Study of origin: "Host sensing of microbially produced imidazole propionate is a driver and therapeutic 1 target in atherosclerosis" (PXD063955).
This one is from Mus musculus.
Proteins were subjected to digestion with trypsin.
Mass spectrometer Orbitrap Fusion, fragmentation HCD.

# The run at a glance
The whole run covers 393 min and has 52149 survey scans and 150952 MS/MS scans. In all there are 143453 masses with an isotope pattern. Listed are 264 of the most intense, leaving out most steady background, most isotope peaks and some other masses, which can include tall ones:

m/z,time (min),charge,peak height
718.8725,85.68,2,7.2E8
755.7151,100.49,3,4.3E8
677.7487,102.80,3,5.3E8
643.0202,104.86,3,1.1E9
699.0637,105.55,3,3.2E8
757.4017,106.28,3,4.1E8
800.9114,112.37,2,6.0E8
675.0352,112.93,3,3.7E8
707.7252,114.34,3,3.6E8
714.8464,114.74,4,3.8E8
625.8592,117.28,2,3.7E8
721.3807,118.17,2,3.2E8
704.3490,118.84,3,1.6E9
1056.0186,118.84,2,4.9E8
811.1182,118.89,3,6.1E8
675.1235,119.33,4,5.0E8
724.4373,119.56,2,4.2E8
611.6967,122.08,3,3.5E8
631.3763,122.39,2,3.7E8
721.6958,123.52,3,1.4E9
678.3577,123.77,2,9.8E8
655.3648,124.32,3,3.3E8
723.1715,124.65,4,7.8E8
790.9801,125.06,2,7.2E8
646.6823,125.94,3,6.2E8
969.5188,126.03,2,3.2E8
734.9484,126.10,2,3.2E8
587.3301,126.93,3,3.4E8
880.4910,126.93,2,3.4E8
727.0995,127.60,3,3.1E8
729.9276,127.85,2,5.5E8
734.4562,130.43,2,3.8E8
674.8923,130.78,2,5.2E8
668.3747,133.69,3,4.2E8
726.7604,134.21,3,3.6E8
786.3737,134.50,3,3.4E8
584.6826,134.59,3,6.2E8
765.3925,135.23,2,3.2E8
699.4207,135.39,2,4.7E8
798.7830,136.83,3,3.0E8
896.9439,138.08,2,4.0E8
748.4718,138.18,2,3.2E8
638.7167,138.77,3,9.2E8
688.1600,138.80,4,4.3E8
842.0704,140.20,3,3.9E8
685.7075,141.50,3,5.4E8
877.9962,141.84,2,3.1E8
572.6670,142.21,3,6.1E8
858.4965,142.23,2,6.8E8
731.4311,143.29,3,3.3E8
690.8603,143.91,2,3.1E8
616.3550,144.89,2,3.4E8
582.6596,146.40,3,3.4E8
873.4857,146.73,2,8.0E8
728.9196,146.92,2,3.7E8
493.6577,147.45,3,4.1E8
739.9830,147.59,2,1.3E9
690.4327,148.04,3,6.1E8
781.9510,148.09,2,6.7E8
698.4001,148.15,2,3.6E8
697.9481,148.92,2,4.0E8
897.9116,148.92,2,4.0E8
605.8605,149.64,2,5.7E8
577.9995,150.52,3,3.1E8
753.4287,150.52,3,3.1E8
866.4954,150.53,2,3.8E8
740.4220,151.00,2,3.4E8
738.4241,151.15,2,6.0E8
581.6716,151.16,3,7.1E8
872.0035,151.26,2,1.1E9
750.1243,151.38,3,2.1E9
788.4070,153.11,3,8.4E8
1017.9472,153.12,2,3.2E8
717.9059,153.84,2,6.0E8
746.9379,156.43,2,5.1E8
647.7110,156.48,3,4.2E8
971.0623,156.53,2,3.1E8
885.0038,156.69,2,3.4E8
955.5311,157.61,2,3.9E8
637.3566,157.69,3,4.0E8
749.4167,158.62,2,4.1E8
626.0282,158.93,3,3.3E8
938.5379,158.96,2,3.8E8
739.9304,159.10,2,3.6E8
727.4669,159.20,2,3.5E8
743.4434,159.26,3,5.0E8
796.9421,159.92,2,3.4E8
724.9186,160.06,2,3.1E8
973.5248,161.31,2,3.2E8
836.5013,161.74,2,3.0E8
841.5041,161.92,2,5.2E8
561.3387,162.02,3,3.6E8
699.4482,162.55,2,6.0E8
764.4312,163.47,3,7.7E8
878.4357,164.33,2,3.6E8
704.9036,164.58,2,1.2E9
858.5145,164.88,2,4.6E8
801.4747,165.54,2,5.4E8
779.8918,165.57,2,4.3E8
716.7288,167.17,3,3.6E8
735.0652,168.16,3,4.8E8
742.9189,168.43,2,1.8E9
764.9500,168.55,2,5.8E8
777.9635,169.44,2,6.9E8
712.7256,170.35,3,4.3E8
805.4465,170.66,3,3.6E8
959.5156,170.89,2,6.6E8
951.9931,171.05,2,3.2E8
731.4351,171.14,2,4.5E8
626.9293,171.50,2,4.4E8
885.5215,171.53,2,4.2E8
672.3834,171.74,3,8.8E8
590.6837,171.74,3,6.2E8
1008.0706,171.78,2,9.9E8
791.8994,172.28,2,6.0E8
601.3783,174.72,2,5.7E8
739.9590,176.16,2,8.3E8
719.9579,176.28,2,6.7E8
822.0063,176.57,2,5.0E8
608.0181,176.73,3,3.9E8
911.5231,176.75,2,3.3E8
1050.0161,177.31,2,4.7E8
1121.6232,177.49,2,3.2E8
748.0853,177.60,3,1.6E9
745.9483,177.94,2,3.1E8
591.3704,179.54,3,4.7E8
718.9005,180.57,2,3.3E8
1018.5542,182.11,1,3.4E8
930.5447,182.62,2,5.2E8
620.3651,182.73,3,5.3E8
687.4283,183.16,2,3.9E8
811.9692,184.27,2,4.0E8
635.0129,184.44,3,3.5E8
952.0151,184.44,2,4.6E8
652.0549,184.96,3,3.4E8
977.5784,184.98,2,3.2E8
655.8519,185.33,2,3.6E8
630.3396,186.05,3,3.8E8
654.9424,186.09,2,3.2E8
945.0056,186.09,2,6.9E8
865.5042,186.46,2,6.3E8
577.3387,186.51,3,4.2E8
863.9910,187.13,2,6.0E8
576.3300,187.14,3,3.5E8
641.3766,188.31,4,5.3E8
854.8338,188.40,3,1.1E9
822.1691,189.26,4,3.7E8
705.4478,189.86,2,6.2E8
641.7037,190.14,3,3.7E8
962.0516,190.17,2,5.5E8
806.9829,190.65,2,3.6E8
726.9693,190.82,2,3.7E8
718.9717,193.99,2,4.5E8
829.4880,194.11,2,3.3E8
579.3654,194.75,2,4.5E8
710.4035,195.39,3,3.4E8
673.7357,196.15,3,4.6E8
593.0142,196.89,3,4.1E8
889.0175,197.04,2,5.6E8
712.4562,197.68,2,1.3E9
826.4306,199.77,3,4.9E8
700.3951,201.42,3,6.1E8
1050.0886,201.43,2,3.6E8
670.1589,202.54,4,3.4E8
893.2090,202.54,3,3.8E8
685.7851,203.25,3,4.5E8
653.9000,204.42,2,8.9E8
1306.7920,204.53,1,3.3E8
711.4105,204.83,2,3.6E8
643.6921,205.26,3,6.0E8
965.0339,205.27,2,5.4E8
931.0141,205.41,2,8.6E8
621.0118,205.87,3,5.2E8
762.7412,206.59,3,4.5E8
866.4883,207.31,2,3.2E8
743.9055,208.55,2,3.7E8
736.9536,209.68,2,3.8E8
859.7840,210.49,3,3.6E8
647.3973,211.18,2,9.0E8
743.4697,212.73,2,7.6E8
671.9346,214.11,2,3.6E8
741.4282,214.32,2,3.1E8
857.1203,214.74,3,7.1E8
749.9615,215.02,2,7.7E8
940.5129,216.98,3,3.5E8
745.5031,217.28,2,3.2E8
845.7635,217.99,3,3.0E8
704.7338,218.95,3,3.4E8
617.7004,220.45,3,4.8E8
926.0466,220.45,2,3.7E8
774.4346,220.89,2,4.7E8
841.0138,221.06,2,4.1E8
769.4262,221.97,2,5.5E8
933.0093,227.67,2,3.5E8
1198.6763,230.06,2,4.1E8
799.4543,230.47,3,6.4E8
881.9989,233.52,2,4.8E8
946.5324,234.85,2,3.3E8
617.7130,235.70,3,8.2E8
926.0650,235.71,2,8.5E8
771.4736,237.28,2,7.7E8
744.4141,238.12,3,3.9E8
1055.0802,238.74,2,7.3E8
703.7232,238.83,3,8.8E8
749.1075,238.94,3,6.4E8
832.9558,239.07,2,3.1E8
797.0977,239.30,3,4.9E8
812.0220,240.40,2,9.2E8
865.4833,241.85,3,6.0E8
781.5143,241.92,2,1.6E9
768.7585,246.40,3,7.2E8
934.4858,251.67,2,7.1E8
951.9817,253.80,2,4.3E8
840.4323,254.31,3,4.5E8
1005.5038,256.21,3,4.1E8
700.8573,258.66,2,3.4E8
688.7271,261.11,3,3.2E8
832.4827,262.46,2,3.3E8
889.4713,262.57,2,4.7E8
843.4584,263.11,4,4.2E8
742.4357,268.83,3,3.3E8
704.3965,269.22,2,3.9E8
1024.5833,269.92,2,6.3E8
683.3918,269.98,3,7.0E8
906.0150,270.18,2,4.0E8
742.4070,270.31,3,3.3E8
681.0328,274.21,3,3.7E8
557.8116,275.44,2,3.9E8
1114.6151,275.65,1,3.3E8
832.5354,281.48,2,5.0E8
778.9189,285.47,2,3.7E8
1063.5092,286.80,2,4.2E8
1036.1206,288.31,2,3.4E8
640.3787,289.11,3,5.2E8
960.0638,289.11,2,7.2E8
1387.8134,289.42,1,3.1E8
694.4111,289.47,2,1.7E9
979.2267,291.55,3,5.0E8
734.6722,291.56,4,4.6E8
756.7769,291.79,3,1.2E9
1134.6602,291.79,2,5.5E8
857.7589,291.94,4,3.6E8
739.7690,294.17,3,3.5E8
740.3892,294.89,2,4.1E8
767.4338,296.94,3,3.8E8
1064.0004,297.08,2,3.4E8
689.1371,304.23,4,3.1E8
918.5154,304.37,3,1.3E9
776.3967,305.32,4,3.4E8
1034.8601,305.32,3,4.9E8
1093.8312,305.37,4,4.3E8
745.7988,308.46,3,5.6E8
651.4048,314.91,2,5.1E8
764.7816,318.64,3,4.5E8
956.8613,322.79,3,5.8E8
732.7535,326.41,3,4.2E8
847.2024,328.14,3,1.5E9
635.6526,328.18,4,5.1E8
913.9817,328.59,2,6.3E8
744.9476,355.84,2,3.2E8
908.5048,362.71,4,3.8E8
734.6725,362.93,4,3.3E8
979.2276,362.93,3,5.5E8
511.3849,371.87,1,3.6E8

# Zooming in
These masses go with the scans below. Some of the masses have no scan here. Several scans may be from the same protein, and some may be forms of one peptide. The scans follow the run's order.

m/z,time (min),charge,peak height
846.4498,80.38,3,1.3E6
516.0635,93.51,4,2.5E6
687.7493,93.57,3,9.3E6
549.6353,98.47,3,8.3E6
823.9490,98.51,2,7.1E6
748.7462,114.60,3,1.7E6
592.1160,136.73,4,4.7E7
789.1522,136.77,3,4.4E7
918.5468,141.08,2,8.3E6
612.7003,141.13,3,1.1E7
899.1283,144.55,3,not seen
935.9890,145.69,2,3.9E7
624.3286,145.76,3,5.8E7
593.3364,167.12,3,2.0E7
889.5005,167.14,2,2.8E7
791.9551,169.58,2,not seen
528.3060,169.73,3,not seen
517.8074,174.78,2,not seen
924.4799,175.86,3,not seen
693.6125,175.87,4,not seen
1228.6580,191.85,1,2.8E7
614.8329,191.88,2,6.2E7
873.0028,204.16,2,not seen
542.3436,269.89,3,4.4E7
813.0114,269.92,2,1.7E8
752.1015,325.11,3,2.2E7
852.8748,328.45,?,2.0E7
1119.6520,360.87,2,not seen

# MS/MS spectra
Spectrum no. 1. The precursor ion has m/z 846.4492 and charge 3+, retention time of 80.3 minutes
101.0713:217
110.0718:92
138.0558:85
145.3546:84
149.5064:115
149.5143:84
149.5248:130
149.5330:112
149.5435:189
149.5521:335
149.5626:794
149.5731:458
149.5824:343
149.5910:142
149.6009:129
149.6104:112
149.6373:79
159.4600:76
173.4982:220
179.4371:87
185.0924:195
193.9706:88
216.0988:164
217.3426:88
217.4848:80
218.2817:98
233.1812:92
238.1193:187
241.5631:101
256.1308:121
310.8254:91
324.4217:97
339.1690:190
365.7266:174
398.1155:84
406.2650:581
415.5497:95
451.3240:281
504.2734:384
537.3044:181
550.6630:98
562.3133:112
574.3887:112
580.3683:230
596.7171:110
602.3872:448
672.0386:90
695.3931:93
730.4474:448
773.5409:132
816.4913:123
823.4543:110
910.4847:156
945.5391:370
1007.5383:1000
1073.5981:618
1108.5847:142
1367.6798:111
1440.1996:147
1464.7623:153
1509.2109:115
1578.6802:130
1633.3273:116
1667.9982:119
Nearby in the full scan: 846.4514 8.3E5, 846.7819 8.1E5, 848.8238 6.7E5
Proposed peptides:
1. [TMTpro]-TPVQSQQPSATTPSGADEK[TMTpro]: 0.99
Assignments: 101.0713 Imm-Q, 185.0924 int(PS), 216.0988 int(QS), 238.1193 int(PSA-H2O), 256.1308 int(PSA), 406.2650 b1, 451.3240 y1, 504.2734 y7++, 574.3887 a3, 580.3683 y2, 602.3872 b3, 695.3931 y3, 730.4474 b4, 823.4543 y5, 910.4847 y6, 945.5391 b6, 1007.5383 y7, 1073.5981 b7, 1108.5847 y8, 1464.7623 y12

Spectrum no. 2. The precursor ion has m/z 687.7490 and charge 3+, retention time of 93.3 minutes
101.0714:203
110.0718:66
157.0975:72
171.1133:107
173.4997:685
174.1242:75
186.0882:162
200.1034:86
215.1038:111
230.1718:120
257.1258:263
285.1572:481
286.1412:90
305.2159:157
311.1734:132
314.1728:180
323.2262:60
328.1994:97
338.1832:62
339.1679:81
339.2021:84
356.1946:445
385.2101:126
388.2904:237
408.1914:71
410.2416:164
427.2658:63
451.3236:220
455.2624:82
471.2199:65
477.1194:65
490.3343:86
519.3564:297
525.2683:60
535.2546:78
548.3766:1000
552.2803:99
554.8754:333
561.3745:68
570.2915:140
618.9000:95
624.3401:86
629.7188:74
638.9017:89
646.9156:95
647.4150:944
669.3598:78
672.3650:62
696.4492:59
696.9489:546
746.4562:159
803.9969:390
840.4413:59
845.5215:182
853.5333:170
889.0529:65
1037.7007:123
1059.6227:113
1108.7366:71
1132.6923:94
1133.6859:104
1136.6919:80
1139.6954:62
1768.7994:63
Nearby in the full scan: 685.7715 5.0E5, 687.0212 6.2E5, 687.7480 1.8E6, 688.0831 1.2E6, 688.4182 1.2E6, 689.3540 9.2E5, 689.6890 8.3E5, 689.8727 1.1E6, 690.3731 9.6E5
Proposed peptides:
1. VGQAVDVVGQAGK[TMTpro]PK[TMTpro]: 0.99
Assignments: 101.0714 Imm-Q, 157.0975 b2, 171.1133 int(AV), 186.0882 int(GQ), 200.1034 int(QA), 215.1038 int(VD), 257.1258 int(GQA), 285.1572 b3, 286.1412 int(AVD), 305.2159 whole tag, 314.1728 int(VDV), 328.1994 a4, 338.1832 b4-H2O, 339.1679 b4-NH3, 356.1946 b4, 385.2101 int(AVDV), 427.2658 a5, 451.3236 y1, 455.2624 b5, 490.3343 int(GK[TMTpro]), 519.3564 y4++, 548.3766 y2, 552.2803 b6-H2O, 554.8754 y5++, 561.3745 int(AGK[TMTpro]), 570.2915 b6, 618.9000 y6++, 638.9017 y7-NH3++, 647.4150 y7++, 669.3598 b7, 696.9489 y8++, 803.9969 y10++, 853.5333 y11++, 889.0529 y12++, 1037.7007 y4, 1108.7366 y5

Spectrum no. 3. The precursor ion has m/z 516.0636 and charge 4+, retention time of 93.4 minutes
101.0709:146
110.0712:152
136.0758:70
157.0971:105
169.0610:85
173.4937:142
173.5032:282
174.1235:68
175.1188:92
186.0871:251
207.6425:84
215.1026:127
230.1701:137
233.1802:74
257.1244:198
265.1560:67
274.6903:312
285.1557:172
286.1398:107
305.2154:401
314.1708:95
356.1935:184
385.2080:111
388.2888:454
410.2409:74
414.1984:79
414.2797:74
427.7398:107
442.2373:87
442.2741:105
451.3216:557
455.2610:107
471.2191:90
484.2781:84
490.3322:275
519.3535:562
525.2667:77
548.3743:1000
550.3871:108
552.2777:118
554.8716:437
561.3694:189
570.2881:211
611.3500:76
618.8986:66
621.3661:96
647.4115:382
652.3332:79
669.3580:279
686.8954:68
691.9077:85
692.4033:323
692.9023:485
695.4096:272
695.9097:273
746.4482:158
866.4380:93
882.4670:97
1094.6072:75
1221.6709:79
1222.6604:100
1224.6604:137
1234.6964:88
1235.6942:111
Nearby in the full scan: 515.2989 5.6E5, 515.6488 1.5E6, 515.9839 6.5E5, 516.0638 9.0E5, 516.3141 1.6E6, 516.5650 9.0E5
Same neutral mass as scan 2, at another charge and at about the same time. Recurring here: scan 2's b6, b7, y1, y2, y4++, y5++, y6++ and y7++.
Proposed peptides:
1. VGQAVDVVGQAGK[TMTpro]PK[TMTpro]: 0.99
Assignments: 101.0709 Imm-Q, 157.0971 b2, 257.1244 int(GQA), 274.6903 y2++, 285.1557 b3, 286.1398 int(AVD), 305.2154 whole tag, 314.1708 int(VDV), 356.1935 b4, 385.2080 int(AVDV), 414.1984 int(QAVD), 451.3216 y1, 455.2610 b5, 519.3535 y4++, 548.3743 y2, 552.2777 b6-H2O, 554.8716 y5++, 561.3694 int(AGK[TMTpro]), 570.2881 b6, 618.8986 y6++, 647.4115 y7++, 652.3332 b7-NH3, 669.3580 b7

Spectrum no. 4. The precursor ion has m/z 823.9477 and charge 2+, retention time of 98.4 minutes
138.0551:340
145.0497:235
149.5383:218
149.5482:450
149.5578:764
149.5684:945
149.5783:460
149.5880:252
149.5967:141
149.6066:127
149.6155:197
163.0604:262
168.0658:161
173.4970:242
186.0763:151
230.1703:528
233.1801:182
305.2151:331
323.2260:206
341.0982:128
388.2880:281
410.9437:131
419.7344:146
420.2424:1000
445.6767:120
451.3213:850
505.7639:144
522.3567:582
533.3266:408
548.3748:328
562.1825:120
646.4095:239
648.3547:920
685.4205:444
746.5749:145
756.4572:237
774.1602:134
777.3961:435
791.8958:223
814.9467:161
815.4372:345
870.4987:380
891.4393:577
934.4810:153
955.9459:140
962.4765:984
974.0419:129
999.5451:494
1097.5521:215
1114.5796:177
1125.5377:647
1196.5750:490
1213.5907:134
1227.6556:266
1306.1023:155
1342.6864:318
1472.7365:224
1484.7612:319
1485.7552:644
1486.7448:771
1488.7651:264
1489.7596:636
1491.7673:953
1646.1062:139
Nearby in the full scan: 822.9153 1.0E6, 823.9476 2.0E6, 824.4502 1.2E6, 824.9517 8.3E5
Proposed peptides:
1. [TMTpro]-DIDENAYAK[TMTpro]: 0.99
Assignments: 305.2151 whole tag, 420.2424 b1, 451.3213 y1, 522.3567 y2, 533.3266 b2, 648.3547 b3, 685.4205 y3, 756.4572 y4, 777.3961 b4, 814.9467 parent-H2O++, 815.4372 parent-NH3++, 870.4987 y5, 891.4393 b5, 934.4810 a6, 962.4765 b6, 999.5451 y6, 1097.5521 y7-NH3, 1114.5796 y7, 1125.5377 b7, 1196.5750 b8, 1227.6556 y8

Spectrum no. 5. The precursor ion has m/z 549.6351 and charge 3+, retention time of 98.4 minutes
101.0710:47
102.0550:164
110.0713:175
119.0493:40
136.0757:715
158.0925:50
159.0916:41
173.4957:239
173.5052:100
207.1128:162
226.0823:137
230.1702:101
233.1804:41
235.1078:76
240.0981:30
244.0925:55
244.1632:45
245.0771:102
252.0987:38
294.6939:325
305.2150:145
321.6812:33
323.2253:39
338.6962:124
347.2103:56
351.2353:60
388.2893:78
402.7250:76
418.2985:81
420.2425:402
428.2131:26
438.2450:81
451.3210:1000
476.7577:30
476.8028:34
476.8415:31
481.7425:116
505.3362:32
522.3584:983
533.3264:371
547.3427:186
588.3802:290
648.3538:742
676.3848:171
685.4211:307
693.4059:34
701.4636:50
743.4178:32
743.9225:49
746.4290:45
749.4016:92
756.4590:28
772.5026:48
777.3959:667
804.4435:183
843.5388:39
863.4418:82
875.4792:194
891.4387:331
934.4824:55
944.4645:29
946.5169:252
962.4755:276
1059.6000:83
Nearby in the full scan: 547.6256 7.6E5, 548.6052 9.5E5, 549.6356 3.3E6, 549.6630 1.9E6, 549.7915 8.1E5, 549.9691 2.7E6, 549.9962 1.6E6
Same neutral mass as scan 4, at another charge and at about the same time. Recurring here: scan 4's b3, b4, b5, b6, y1, y2, y3 and y4.
Proposed peptides:
1. [TMTpro]-DIDENAYAK[TMTpro]: 0.99
Assignments: 102.0550 Imm-E, 136.0757 Imm-Y, 207.1128 int(AY-CO), 226.0823 int(EN-H2O), 235.1078 int(AY), 244.0925 int(EN), 245.0771 int(DE), 305.2150 whole tag, 420.2425 b1, 451.3210 y1, 505.3362 a2, 522.3584 y2, 533.3264 b2, 648.3538 b3, 685.4211 y3, 749.4016 a4, 756.4590 y4, 777.3959 b4, 863.4418 a5, 891.4387 b5, 934.4824 a6, 944.4645 b6-H2O, 962.4755 b6
Probably mixed in: [TMTpro]-LEEQAALHK[TMTpro] [z=3] - 547.3427 b2, 588.3802 y2, 676.3848 b3, 701.4636 y3, 772.5026 y4, 804.4435 b4, 843.5388 y5, 875.4792 b5, 946.5169 b6, 1059.6000 b7

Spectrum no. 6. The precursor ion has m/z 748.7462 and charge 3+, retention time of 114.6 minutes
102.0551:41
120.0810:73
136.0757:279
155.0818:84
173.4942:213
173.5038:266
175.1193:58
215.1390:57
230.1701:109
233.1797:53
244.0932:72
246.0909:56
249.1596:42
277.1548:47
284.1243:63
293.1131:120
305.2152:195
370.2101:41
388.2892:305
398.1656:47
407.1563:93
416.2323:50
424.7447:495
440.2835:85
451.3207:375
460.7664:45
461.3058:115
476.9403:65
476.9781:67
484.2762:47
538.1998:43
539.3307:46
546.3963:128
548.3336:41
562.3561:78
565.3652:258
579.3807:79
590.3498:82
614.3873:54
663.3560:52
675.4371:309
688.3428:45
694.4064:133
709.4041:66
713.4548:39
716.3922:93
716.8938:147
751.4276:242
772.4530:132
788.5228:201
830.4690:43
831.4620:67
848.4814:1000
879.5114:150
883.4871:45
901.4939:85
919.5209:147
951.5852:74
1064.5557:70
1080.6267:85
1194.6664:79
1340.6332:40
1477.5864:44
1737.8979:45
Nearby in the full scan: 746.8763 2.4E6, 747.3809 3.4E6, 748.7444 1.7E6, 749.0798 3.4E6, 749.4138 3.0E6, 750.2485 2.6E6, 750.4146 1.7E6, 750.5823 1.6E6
Proposed peptides:
1. LK[TMTpro]EIYENMAPGENK[TMTpro]: 0.99
Assignments: 102.0551 Imm-E, 136.0757 Imm-Y, 155.0818 int(PG), 244.0932 int(EN), 246.0909 int(NM), 249.1596 int(IY-CO), 277.1548 int(IY), 284.1243 int(PGE), 293.1131 int(YE), 305.2152 whole tag, 398.1656 int(PGEN), 407.1563 int(YEN), 416.2323 y5-NH3++, 424.7447 y5++, 451.3207 y1, 538.1998 int(YENM), 546.3963 b2, 548.3336 y2-NH3, 562.3561 int(K[TMTpro]E), 565.3652 y2, 663.3560 b8++, 675.4371 b3, 694.4064 y3, 751.4276 y4, 788.5228 b4, 830.4690 y5-H2O, 831.4620 y5-NH3, 848.4814 y5, 919.5209 y6, 951.5852 b5, 1080.6267 b6, 1194.6664 b7

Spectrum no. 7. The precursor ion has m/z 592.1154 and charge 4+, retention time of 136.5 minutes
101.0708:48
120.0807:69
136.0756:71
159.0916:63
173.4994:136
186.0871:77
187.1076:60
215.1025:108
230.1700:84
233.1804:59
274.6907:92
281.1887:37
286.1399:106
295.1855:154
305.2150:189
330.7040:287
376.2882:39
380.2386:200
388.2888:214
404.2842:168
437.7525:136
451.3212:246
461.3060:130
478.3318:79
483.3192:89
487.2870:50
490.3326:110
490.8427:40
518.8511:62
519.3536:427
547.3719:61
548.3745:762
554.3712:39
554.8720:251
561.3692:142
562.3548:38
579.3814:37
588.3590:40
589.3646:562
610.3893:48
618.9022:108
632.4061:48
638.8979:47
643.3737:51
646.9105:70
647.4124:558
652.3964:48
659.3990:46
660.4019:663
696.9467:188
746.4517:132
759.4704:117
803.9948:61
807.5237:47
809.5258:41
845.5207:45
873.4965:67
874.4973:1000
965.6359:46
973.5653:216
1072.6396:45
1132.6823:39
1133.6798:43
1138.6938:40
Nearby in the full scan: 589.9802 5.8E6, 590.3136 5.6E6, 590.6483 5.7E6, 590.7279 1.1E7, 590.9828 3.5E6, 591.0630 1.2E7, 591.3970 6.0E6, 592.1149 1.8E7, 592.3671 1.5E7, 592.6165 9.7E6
Compared with scan 3, this peptide measures about 304.21 Da heavier. Recurring here: that scan's y1, y2, y2++, y4++, y5++, y6++ and y7++. Moved by the same mass: scan 3's b2 to 461.3060, b3 to 589.3646, b4 to 660.4019, b5 to 759.4704, b6 to 874.4973.
Proposed peptides:
1. [TMTpro]-VGQAVDVVGQAGK[TMTpro]PK[TMTpro]: 0.99
Assignments: 101.0708 Imm-Q, 186.0871 int(GQ), 187.1076 int(VD-CO), 215.1025 int(VD), 274.6907 y2++, 286.1399 int(AVD), 305.2150 whole tag, 376.2882 a1, 404.2842 b1, 451.3212 y1, 461.3060 b2, 490.3326 int(GK[TMTpro]), 490.8427 y3++, 519.3536 y4++, 548.3745 y2, 554.8720 y5++, 561.3692 a3, 589.3646 b3, 610.3893 y6-NH3++, 618.9022 y6++, 632.4061 a4, 638.8979 y7-NH3++, 643.3737 b4-NH3, 647.4124 y7++, 660.4019 b4, 696.9467 y8++, 759.4704 b5, 803.9948 y10++, 874.4973 b6, 973.5653 b7, 1072.6396 b8

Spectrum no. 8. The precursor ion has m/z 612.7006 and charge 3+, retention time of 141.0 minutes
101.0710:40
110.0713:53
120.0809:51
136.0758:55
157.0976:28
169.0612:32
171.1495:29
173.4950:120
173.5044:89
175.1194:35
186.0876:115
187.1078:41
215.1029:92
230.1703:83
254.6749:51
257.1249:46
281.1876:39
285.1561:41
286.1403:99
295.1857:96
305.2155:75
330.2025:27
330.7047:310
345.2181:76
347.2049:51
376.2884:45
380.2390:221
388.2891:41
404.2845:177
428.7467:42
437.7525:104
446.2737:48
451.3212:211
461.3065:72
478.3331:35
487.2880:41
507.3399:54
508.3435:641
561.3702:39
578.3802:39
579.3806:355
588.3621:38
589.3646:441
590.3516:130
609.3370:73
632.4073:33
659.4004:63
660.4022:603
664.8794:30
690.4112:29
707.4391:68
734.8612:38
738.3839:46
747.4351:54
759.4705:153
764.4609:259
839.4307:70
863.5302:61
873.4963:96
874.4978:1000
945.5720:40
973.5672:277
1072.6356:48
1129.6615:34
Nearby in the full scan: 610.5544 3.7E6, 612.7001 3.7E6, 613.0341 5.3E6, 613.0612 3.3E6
Relative to scan 7, the neutral mass is about 529.35 Da lighter. The peaks in common include that scan's b2, b3, b4, b5, b6, b7, b8 and y1. Moved by the same mass, divided by the ion's charge: that scan's y4++ to 254.6749 (y2++ here).
Proposed peptides:
1. [TMTpro]-VGQAVDVVGQAGK[TMTpro]: 0.99
Assignments: 101.0710 Imm-Q, 157.0976 int(VG), 186.0876 int(GQ), 187.1078 int(VD-CO), 215.1029 int(VD), 254.6749 y2++, 257.1249 int(GQA), 285.1561 int(VGQ), 286.1403 int(AVD), 305.2155 whole tag, 376.2884 a1, 404.2845 b1, 451.3212 y1, 461.3065 b2, 508.3435 y2, 561.3702 a3, 579.3806 y3, 589.3646 b3, 632.4073 a4, 660.4022 b4, 690.4112 y4-NH3, 707.4391 y4, 747.4351 y5-NH3, 759.4705 b5, 764.4609 y5, 863.5302 y6, 874.4978 b6, 945.5720 y7-NH3, 973.5672 b7, 1072.6356 b8, 1129.6615 b9

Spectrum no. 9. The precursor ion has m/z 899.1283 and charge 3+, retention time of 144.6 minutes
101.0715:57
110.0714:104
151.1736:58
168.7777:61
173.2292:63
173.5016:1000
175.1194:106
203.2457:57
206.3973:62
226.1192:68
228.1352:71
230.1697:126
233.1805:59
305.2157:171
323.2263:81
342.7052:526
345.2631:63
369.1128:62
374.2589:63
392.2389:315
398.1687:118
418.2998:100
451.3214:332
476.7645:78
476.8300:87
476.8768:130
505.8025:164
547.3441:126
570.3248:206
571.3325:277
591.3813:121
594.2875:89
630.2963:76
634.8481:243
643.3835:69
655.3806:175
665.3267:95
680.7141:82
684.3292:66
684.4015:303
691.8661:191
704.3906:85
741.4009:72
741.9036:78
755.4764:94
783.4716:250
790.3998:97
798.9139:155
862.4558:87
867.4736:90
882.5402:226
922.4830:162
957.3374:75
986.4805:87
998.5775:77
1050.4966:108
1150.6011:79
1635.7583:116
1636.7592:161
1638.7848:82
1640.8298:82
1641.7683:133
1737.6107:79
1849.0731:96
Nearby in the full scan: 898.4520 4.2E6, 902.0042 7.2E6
Proposed peptides:
1. [TMTpro]-LEHVVQEENVDISEDGM[Oxidation]K[TMTpro]: 0.99
Assignments: 101.0715 Imm-Q, 110.0714 Imm-H, 228.1352 int(VQ), 305.2157 whole tag, 342.7052 b3++, 392.2389 b4++, 418.2998 b1, 451.3214 y1, 505.8025 b6++, 547.3441 b2, 570.3248 b7++, 591.3813 y3-CH4SO, 634.8481 b8++, 655.3806 y3, 684.4015 b3, 691.8661 b9++, 741.4009 b10++, 741.9036 b10++ 13C, 755.4764 a4, 783.4716 b4, 790.3998 b11-NH3++, 798.9139 b11++, 882.5402 b5, 922.4830 y6-CH4SO, 986.4805 y6, 1150.6011 y8-CH4SO

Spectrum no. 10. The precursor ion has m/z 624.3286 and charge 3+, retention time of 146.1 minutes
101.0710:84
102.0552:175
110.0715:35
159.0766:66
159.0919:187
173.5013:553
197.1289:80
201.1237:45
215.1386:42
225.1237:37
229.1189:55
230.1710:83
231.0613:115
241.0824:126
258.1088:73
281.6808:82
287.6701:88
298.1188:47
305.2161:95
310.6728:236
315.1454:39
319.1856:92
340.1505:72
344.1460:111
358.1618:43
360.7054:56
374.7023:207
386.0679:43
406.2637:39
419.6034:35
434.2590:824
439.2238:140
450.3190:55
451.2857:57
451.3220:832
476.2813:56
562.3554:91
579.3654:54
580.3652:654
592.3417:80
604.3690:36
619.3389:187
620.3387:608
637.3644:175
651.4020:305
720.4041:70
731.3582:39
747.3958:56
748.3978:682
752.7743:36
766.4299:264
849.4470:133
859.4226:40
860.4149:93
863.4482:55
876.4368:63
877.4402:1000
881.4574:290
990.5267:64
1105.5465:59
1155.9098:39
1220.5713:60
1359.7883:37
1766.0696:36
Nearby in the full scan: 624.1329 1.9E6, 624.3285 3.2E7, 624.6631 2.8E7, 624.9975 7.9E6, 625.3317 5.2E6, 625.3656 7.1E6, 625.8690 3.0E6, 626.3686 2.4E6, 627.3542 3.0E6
Proposed peptides:
1. [TMTpro]-EWQELDDAEK[TMTpro]: 0.99
Assignments: 101.0710 Imm-Q, 102.0552 Imm-E, 159.0919 Imm-W, 201.1237 int(LD-CO), 229.1189 int(LD), 231.0613 int(DD), 258.1088 int(QE), 281.6808 y2-H2O++, 305.2161 whole tag, 315.1454 int(WQ), 340.1505 int(ELD-H2O), 344.1460 int(LDD), 358.1618 int(ELD), 406.2637 a1, 434.2590 b1, 451.3220 y1, 562.3554 y2-H2O, 580.3652 y2, 592.3417 a2, 620.3387 b2, 651.4020 y3, 720.4041 a3, 748.3978 b3, 766.4299 y4, 849.4470 a4, 859.4226 b4-H2O, 860.4149 b4-NH3, 863.4482 y5-H2O, 877.4402 b4, 881.4574 y5, 990.5267 b5, 1105.5465 b6, 1220.5713 b7

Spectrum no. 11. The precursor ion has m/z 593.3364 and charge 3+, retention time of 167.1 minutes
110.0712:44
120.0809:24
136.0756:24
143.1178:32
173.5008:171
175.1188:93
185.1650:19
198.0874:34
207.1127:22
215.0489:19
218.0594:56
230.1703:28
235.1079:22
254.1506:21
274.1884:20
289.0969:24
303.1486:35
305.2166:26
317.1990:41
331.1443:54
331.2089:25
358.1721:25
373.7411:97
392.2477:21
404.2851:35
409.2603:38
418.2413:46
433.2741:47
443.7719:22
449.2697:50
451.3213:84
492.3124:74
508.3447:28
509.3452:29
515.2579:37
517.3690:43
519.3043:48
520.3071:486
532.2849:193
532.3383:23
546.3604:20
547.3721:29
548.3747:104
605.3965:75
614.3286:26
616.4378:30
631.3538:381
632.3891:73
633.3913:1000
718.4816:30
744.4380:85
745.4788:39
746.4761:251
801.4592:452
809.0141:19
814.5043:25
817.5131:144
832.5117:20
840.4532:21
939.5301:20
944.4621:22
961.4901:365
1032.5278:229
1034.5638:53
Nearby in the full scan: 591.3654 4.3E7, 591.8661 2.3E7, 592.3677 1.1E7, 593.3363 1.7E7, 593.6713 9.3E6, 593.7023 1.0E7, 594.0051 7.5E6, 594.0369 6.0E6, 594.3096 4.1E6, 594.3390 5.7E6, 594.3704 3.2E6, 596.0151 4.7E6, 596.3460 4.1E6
Proposed peptides:
1. [TMTpro]-SGALLAC[Carbamidomethyl]GIVNSGVR: 0.99
Assignments: 175.1188 y1, 218.0594 int(C[Carbamidomethyl]G), 274.1884 y2, 289.0969 int(AC[Carbamidomethyl]G), 305.2166 whole tag, 331.1443 int(C[Carbamidomethyl]GI), 331.2089 y3, 358.1721 int(VNSG), 392.2477 b1, 418.2413 y4, 449.2697 b2, 492.3124 a3, 515.2579 y5-NH3, 520.3071 b3, 532.2849 y5, 605.3965 a4, 614.3286 y6-NH3, 631.3538 y6, 633.3913 b4, 718.4816 a5, 744.4380 y7, 746.4761 b5, 801.4592 y8, 817.5131 b6, 944.4621 y9-NH3, 961.4901 y9, 1032.5278 y10, 1034.5638 b8

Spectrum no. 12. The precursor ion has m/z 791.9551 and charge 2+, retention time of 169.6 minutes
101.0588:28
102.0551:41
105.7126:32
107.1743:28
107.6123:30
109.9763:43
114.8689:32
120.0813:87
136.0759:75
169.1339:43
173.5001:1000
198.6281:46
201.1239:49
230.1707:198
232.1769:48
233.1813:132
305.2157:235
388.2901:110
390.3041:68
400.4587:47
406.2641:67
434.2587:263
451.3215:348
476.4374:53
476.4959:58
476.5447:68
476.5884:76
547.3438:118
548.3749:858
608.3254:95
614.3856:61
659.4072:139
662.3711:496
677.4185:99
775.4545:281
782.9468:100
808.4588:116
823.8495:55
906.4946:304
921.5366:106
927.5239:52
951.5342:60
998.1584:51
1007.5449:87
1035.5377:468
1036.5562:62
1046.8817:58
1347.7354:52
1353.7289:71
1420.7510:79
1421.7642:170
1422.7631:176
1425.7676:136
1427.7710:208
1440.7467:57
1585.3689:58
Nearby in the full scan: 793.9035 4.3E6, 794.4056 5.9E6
Proposed peptides:
1. [TMTpro]-ELDIMEPK[TMTpro]: 0.99
Assignments: 102.0551 Imm-E, 305.2157 whole tag, 406.2641 a1, 434.2587 b1, 451.3215 y1, 547.3438 b2, 548.3749 y2, 659.4072 y3-H2O, 662.3711 b3, 677.4185 y3, 775.4545 b4, 782.9468 parent-H2O++, 808.4588 y4, 906.4946 b5, 921.5366 y5, 1007.5449 a6, 1035.5377 b6

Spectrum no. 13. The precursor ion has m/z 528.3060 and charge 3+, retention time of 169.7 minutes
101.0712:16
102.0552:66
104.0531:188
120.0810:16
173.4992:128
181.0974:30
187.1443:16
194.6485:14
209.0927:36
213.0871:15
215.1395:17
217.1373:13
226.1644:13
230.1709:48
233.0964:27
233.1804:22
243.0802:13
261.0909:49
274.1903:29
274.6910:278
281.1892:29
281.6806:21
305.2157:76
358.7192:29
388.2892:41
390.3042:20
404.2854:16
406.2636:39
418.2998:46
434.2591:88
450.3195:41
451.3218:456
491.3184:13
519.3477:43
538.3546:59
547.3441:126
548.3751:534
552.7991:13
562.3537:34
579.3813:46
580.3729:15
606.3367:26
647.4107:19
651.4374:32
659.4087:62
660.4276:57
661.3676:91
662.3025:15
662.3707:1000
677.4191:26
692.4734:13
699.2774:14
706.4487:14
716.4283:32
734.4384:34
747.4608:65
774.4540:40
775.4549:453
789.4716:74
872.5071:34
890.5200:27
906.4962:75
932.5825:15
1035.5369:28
Same neutral mass as scan 12, at another charge and at about the same time. The peaks in common include that scan's b2, b3, b4, b5, b6, y1, y2 and y3.
Proposed peptides:
1. [TMTpro]-ELDIMEPK[TMTpro]: 0.99
Assignments: 102.0552 Imm-E, 104.0531 Imm-M, 226.1644 y1++, 233.0964 int(ME-CO), 243.0802 int(ME-H2O), 261.0909 int(ME), 274.6910 y2++, 305.2157 whole tag, 406.2636 a1, 434.2591 b1, 451.3218 y1, 519.3477 a2, 547.3441 b2, 548.3751 y2, 659.4087 y3-H2O, 662.3707 b3, 677.4191 y3, 747.4608 a4, 775.4549 b4, 906.4962 b5, 1035.5369 b6

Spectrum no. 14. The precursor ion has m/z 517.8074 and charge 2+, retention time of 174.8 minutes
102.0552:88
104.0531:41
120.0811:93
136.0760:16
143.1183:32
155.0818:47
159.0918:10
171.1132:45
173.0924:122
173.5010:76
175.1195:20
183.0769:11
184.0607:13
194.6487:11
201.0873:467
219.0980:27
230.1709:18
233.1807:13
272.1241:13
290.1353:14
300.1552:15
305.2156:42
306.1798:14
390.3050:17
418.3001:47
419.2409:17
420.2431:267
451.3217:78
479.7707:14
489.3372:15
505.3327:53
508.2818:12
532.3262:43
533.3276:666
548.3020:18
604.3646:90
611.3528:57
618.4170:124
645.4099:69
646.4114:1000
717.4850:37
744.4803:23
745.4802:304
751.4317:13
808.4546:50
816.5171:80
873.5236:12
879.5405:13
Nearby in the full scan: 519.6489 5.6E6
Proposed peptides:
1. [TMTpro]-DLIVAEA: 0.95
Assignments: 102.0552 Imm-E, 143.1183 int(VA-CO), 171.1132 int(VA), 201.0873 y2-H2O, 219.0980 y2, 272.1241 y3-H2O, 290.1353 y3, 300.1552 int(VAE), 305.2156 whole tag, 420.2431 b1, 505.3327 a2, 533.3276 b2, 618.4170 a3, 646.4114 b3, 717.4850 a4, 745.4802 b4, 816.5171 b5

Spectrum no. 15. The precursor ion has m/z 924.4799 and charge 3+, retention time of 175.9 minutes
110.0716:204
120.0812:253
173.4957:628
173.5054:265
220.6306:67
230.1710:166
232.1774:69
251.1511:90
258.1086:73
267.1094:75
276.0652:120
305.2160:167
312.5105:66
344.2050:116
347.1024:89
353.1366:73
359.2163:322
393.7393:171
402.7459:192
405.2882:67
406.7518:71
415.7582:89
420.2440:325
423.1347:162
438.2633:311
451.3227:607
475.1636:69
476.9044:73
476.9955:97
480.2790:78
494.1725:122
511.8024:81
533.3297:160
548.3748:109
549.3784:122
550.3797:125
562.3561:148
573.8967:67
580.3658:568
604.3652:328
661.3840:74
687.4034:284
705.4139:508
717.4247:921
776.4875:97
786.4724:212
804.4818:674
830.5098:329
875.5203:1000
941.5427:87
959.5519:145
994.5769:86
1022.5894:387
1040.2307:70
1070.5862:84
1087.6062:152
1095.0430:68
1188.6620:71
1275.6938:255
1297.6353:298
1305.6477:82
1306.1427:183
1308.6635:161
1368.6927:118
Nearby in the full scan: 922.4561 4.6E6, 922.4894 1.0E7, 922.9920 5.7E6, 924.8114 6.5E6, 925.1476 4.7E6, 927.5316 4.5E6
Proposed peptides:
1. [TMTpro]-DLATVAFC[Carbamidomethyl]DAQSTQEIHEK[TMTpro]: 0.99
Assignments: 110.0716 Imm-H, 120.0812 Imm-F, 251.1511 int(IH), 258.1086 int(QE), 267.1094 int(HE), 276.0652 int(C[Carbamidomethyl]D), 305.2160 whole tag, 347.1024 int(C[Carbamidomethyl]DA), 359.2163 y3++, 406.7518 y4-H2O++, 415.7582 y4++, 420.2440 b1, 423.1347 int(FC[Carbamidomethyl]D), 451.3227 y1, 475.1636 int(C[Carbamidomethyl]DAQ), 480.2790 y5++, 494.1725 int(AFC[Carbamidomethyl]D), 533.3297 b2, 562.3561 y2-H2O, 580.3658 y2, 604.3652 b3, 687.4034 b4-H2O, 705.4139 b4, 717.4247 y3, 776.4875 a5, 786.4724 b5-H2O, 804.4818 b5, 830.5098 y4, 875.5203 b6, 941.5427 y5-H2O, 959.5519 y5, 1022.5894 b7, 1070.5862 y6-NH3, 1087.6062 y6, 1188.6620 y7, 1275.6938 y8, 1368.6927 b10

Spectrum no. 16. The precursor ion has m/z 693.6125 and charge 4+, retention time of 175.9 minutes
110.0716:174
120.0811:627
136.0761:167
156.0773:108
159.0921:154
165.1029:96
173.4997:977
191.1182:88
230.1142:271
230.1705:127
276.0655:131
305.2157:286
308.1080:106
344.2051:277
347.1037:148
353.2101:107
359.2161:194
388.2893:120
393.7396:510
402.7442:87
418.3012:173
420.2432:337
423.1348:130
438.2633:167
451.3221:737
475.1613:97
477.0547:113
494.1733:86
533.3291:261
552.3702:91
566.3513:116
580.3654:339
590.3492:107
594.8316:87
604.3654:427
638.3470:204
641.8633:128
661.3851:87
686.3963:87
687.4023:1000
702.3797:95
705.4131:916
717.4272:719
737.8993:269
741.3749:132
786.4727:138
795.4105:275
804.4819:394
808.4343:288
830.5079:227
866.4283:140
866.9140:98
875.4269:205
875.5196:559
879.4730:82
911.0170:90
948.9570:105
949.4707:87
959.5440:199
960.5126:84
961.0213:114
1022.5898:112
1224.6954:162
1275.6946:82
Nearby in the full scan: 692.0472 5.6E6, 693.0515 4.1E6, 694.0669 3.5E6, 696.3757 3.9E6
Same neutral mass as scan 15, in a different charge state and at about the same time. The peaks in common include scan 15's b7, y1, y2, y3, y3++, y4, y5 and y8.
Proposed peptides:
1. [TMTpro]-DLATVAFC[Carbamidomethyl]DAQSTQEIHEK[TMTpro]: 0.99
Assignments: 110.0716 Imm-H, 120.0811 Imm-F, 230.1142 int(TQ), 276.0655 int(C[Carbamidomethyl]D), 305.2157 whole tag, 308.1080 int(FC[Carbamidomethyl]), 347.1037 int(C[Carbamidomethyl]DA), 359.2161 y3++, 420.2432 b1, 423.1348 int(FC[Carbamidomethyl]D), 451.3221 y1, 475.1613 int(C[Carbamidomethyl]DAQ), 494.1733 int(AFC[Carbamidomethyl]D), 533.3291 b2, 580.3654 y2, 594.8316 y7++, 604.3654 b3, 638.3470 y8++, 687.4023 b4-H2O, 702.3797 y9++, 705.4131 b4, 717.4272 y3, 737.8993 y10++, 786.4727 b5-H2O, 795.4105 y11++, 804.4819 b5, 830.5079 y4, 866.4283 y12-H2O++, 866.9140 y12-NH3++, 875.4269 y12++, 875.5196 b6, 948.9570 y13++, 959.5440 y5, 1022.5898 b7, 1275.6946 y8

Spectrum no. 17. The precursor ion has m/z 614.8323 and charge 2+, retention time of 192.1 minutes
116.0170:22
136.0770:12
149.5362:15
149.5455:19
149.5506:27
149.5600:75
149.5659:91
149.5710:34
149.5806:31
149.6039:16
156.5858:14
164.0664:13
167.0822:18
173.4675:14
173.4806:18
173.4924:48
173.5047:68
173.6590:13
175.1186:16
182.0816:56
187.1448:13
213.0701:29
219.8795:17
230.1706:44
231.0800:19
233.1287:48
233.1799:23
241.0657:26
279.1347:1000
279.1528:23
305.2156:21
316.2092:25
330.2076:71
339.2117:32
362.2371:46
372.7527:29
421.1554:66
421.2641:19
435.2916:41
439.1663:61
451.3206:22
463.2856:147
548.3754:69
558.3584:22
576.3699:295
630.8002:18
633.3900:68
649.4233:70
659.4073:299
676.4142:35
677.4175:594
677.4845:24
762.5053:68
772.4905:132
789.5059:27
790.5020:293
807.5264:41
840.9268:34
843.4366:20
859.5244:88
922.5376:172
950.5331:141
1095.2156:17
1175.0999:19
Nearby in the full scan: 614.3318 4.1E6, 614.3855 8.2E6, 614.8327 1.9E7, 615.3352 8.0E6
Proposed peptides:
1. [TMTpro]-GTLTLC[Carbamidomethyl]PY: 0.99
Assignments: 136.0770 Imm-Y, 182.0816 y1, 279.1347 y2, 305.2156 whole tag, 362.2371 b1, 421.1554 y3-H2O, 435.2916 a2, 439.1663 y3, 463.2856 b2, 548.3754 a3, 558.3584 b3-H2O, 576.3699 b3, 649.4233 a4, 659.4073 b4-H2O, 677.4175 b4, 762.5053 a5, 772.4905 b5-H2O, 790.5020 b5, 922.5376 a6, 950.5331 b6

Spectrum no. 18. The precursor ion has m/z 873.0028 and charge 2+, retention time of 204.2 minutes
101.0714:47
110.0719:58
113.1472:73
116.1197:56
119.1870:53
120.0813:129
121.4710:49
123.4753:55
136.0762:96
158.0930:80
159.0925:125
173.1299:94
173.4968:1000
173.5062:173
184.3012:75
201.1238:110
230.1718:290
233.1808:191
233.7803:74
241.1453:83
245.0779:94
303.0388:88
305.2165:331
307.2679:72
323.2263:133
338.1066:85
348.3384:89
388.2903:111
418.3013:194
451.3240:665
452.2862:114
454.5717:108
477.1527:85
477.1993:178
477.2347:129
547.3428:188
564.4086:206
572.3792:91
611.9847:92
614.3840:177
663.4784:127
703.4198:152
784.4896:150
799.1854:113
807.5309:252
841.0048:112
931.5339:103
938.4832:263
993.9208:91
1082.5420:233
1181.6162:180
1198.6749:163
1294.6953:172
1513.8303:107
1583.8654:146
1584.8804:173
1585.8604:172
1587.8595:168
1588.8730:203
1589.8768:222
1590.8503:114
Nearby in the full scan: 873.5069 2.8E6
Proposed peptides:
1. [TMTpro]-LEFEDGSVLK[TMTpro]: 0.99
Assignments: 120.0813 Imm-F, 305.2165 whole tag, 418.3013 b1, 451.3240 y1, 547.3428 b2, 564.4086 y2, 663.4784 y3, 807.5309 y5, 938.4832 b5, 1082.5420 b7, 1181.6162 b8, 1198.6749 y8, 1294.6953 b9

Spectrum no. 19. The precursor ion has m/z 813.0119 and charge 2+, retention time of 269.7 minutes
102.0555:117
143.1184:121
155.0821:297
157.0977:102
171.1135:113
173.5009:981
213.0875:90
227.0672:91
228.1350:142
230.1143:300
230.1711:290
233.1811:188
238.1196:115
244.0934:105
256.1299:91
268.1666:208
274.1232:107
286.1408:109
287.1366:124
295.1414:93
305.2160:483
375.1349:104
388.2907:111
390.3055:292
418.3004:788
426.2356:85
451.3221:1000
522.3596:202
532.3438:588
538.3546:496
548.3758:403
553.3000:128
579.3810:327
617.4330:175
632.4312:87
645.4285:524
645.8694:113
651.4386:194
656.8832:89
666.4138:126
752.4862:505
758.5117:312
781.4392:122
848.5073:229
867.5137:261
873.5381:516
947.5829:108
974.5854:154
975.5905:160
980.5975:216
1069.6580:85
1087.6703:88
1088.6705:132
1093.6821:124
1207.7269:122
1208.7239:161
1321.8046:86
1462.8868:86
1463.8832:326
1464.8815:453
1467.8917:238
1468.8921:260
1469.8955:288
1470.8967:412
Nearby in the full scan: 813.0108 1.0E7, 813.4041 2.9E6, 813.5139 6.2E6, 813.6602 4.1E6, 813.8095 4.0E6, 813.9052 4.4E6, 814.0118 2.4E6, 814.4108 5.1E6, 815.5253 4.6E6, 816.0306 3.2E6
Proposed peptides:
1. [TMTpro]-LNILDTLSK[TMTpro]: 0.99
Assignments: 228.1350 int(NI), 305.2160 whole tag, 390.3055 a1, 418.3004 b1, 451.3221 y1, 532.3438 b2, 538.3546 y2, 617.4330 a3, 645.4285 b3, 651.4386 y3, 752.4862 y4, 758.5117 b4, 867.5137 y5, 873.5381 b5, 974.5854 b6, 975.5905 b6 13C, 980.5975 y6, 1069.6580 b7-H2O, 1087.6703 b7, 1093.6821 y7, 1207.7269 y8, 1208.7239 y8 13C

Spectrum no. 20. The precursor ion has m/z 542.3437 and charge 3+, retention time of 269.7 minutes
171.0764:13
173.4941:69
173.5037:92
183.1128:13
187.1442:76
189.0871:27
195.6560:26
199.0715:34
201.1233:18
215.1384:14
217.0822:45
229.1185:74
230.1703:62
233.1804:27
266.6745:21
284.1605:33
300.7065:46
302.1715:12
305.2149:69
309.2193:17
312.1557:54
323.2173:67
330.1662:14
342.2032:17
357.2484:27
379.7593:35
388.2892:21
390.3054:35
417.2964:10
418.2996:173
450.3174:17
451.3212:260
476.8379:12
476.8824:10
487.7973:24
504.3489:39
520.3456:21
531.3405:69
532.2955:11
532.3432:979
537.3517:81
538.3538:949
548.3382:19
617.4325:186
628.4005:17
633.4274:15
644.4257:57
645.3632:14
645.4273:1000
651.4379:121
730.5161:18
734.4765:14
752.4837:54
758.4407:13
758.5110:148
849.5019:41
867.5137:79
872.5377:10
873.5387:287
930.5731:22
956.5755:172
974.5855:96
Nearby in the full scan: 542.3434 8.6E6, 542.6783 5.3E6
The same neutral mass as scan 19, in a different charge state and at about the same time. Recurring here: that scan's b4, b5, b6, y1, y2, y3, y4 and y5.
Proposed peptides:
1. [TMTpro]-LNILDTLSK[TMTpro]: 0.99
Assignments: 183.1128 int(LS-H2O), 187.1442 int(TL-CO), 189.0871 int(DT-CO), 199.0715 int(DT-H2O), 201.1233 int(LS), 215.1384 int(TL), 217.0822 int(DT), 229.1185 int(LD), 284.1605 int(TLS-H2O), 302.1715 int(TLS), 305.2149 whole tag, 312.1557 int(LDT-H2O), 330.1662 int(LDT), 342.2032 int(ILD), 390.3054 a1, 418.2996 b1, 451.3212 y1, 504.3489 a2, 520.3456 y2-H2O, 532.3432 b2, 538.3538 y2, 617.4325 a3, 628.4005 b3-NH3, 633.4274 y3-H2O, 645.4273 b3, 651.4379 y3, 730.5161 a4, 734.4765 y4-H2O, 752.4837 y4, 758.5110 b4, 849.5019 y5-H2O, 867.5137 y5, 873.5387 b5, 956.5755 b6-H2O, 974.5855 b6

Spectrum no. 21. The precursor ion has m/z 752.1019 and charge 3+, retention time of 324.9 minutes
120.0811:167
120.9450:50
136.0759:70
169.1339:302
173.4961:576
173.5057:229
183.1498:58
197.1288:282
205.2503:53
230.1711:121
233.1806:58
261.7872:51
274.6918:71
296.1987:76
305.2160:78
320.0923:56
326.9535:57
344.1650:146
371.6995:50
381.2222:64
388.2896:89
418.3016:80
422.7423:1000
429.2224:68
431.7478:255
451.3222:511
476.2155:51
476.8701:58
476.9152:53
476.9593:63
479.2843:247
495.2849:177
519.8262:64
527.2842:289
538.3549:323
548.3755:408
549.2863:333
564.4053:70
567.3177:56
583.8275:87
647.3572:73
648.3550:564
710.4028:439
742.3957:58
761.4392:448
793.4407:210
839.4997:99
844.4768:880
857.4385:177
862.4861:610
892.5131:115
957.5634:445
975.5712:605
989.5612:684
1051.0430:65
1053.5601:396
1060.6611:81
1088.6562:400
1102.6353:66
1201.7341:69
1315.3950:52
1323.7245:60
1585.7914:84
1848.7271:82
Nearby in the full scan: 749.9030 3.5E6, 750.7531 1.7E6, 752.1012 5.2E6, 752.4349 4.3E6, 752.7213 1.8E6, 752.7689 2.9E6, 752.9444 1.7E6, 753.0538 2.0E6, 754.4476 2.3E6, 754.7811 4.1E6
Proposed peptides:
1. [TMTpro]-EDVLTLLLPVM[Oxidation]GDSK[TMTpro]: 0.99
Assignments: 169.1339 int(PV-CO), 197.1288 int(PV), 305.2160 whole tag, 320.0923 int(M[Oxidation]GD), 344.1650 int(PVM[Oxidation]), 429.2224 y5++, 451.3222 y1, 495.2849 y7-CH4SO++, 527.2842 y7++, 538.3549 y2, 549.2863 b2, 583.8275 y8++, 648.3550 b3, 710.4028 y4, 761.4392 b4, 793.4407 y5-CH4SO, 844.4768 b5-H2O, 857.4385 y5, 862.4861 b5, 892.5131 y6-CH4SO, 957.5634 b6-H2O, 975.5712 b6, 989.5612 y7-CH4SO, 1053.5601 y7, 1060.6611 a7, 1088.6562 b7, 1201.7341 b8

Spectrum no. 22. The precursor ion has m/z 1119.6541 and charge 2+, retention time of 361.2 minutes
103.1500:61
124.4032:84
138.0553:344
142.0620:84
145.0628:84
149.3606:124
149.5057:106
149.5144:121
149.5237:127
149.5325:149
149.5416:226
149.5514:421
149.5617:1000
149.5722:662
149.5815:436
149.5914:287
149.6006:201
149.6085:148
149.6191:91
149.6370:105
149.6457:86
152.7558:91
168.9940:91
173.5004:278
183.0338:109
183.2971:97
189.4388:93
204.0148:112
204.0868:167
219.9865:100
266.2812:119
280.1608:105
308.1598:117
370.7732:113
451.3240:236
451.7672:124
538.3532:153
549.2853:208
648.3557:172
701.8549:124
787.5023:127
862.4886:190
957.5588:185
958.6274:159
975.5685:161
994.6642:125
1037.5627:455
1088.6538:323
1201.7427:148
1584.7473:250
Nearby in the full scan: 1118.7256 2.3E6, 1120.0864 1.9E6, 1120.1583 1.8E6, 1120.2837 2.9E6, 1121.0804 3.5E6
Against scan 21, this peptide measures about 15.99 Da lighter. Recurring here: scan 21's b2, b3, b5, b6, b7, b8, y1 and y2. Shifted by that mass: that scan's y7 to 1037.5627.
Proposed peptides:
1. [TMTpro]-EDVLTLLLPVMGDSK[TMTpro]: 0.99
Assignments: 451.3240 y1, 538.3532 y2, 549.2853 b2, 648.3557 b3, 862.4886 b5, 957.5588 b6-H2O, 975.5685 b6, 1037.5627 y7, 1088.6538 b7, 1201.7427 b8

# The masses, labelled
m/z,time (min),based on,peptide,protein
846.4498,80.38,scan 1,[TMTpro]-TPVQSQQPSATTPSGADEK[TMTpro],Psmd2
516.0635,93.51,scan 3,VGQAVDVVGQAGK[TMTpro]PK[TMTpro],Psmd2
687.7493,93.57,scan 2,VGQAVDVVGQAGK[TMTpro]PK[TMTpro],Psmd2
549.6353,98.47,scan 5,[TMTpro]-DIDENAYAK[TMTpro],Psmd2
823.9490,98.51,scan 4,[TMTpro]-DIDENAYAK[TMTpro],Psmd2
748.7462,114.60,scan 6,LK[TMTpro]EIYENMAPGENK[TMTpro],Psmd2
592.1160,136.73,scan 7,[TMTpro]-VGQAVDVVGQAGK[TMTpro]PK[TMTpro],Psmd2
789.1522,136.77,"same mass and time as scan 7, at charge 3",[TMTpro]-VGQAVDVVGQAGK[TMTpro]PK[TMTpro],Psmd2
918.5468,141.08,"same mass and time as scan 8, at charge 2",[TMTpro]-VGQAVDVVGQAGK[TMTpro],Psmd2
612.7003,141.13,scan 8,[TMTpro]-VGQAVDVVGQAGK[TMTpro],Psmd2
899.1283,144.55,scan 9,[TMTpro]-LEHVVQEENVDISEDGM[Oxidation]K[TMTpro],Rfc5
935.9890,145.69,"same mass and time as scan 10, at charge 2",[TMTpro]-EWQELDDAEK[TMTpro],Psmd2
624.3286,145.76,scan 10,[TMTpro]-EWQELDDAEK[TMTpro],Psmd2
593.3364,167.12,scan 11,[TMTpro]-SGALLAC[Carbamidomethyl]GIVNSGVR,Psmd2
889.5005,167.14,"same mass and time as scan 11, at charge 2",[TMTpro]-SGALLAC[Carbamidomethyl]GIVNSGVR,Psmd2
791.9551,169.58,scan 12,[TMTpro]-ELDIMEPK[TMTpro],Psmd2
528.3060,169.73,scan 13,[TMTpro]-ELDIMEPK[TMTpro],Psmd2
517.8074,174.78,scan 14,[TMTpro]-DLIVAEA,Rfc5
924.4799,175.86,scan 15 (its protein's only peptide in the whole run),[TMTpro]-DLATVAFC[Carbamidomethyl]DAQSTQEIHEK[TMTpro],Ctbp2 (rests on one peptide)
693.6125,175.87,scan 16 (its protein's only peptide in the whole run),[TMTpro]-DLATVAFC[Carbamidomethyl]DAQSTQEIHEK[TMTpro],Ctbp2 (rests on one peptide)
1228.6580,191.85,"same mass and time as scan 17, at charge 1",[TMTpro]-GTLTLC[Carbamidomethyl]PY,Psmd2
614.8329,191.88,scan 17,[TMTpro]-GTLTLC[Carbamidomethyl]PY,Psmd2
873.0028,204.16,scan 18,[TMTpro]-LEFEDGSVLK[TMTpro],Uchl1
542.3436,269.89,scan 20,[TMTpro]-LNILDTLSK[TMTpro],Psmd2
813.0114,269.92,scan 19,[TMTpro]-LNILDTLSK[TMTpro],Psmd2
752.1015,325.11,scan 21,[TMTpro]-EDVLTLLLPVM[Oxidation]GDSK[TMTpro],Psmd2
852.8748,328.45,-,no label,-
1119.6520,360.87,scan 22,[TMTpro]-EDVLTLLLPVMGDSK[TMTpro],Psmd2

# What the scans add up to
- Scans 1, 2, 3, 4, 5, 6, 7, 8, 10, 11, 12, 13, 17, 19, 20, 21 and 22: 11 peptides of 26S proteasome non-ATPase regulatory subunit 2 (Psmd2, Q8VDM4). These scans cover residues 9-27, 106-119, 169-178, 220-228, 336-343, 442-456, 495-509, 704-712, 774-781 and 846-860 of its 908 residues.
- Scans 9 and 14: 2 peptides of Replication factor C subunit 5 (Rfc5, Q9D0F6). These scans cover residues 185-202 and 333-339 of its 339 residues.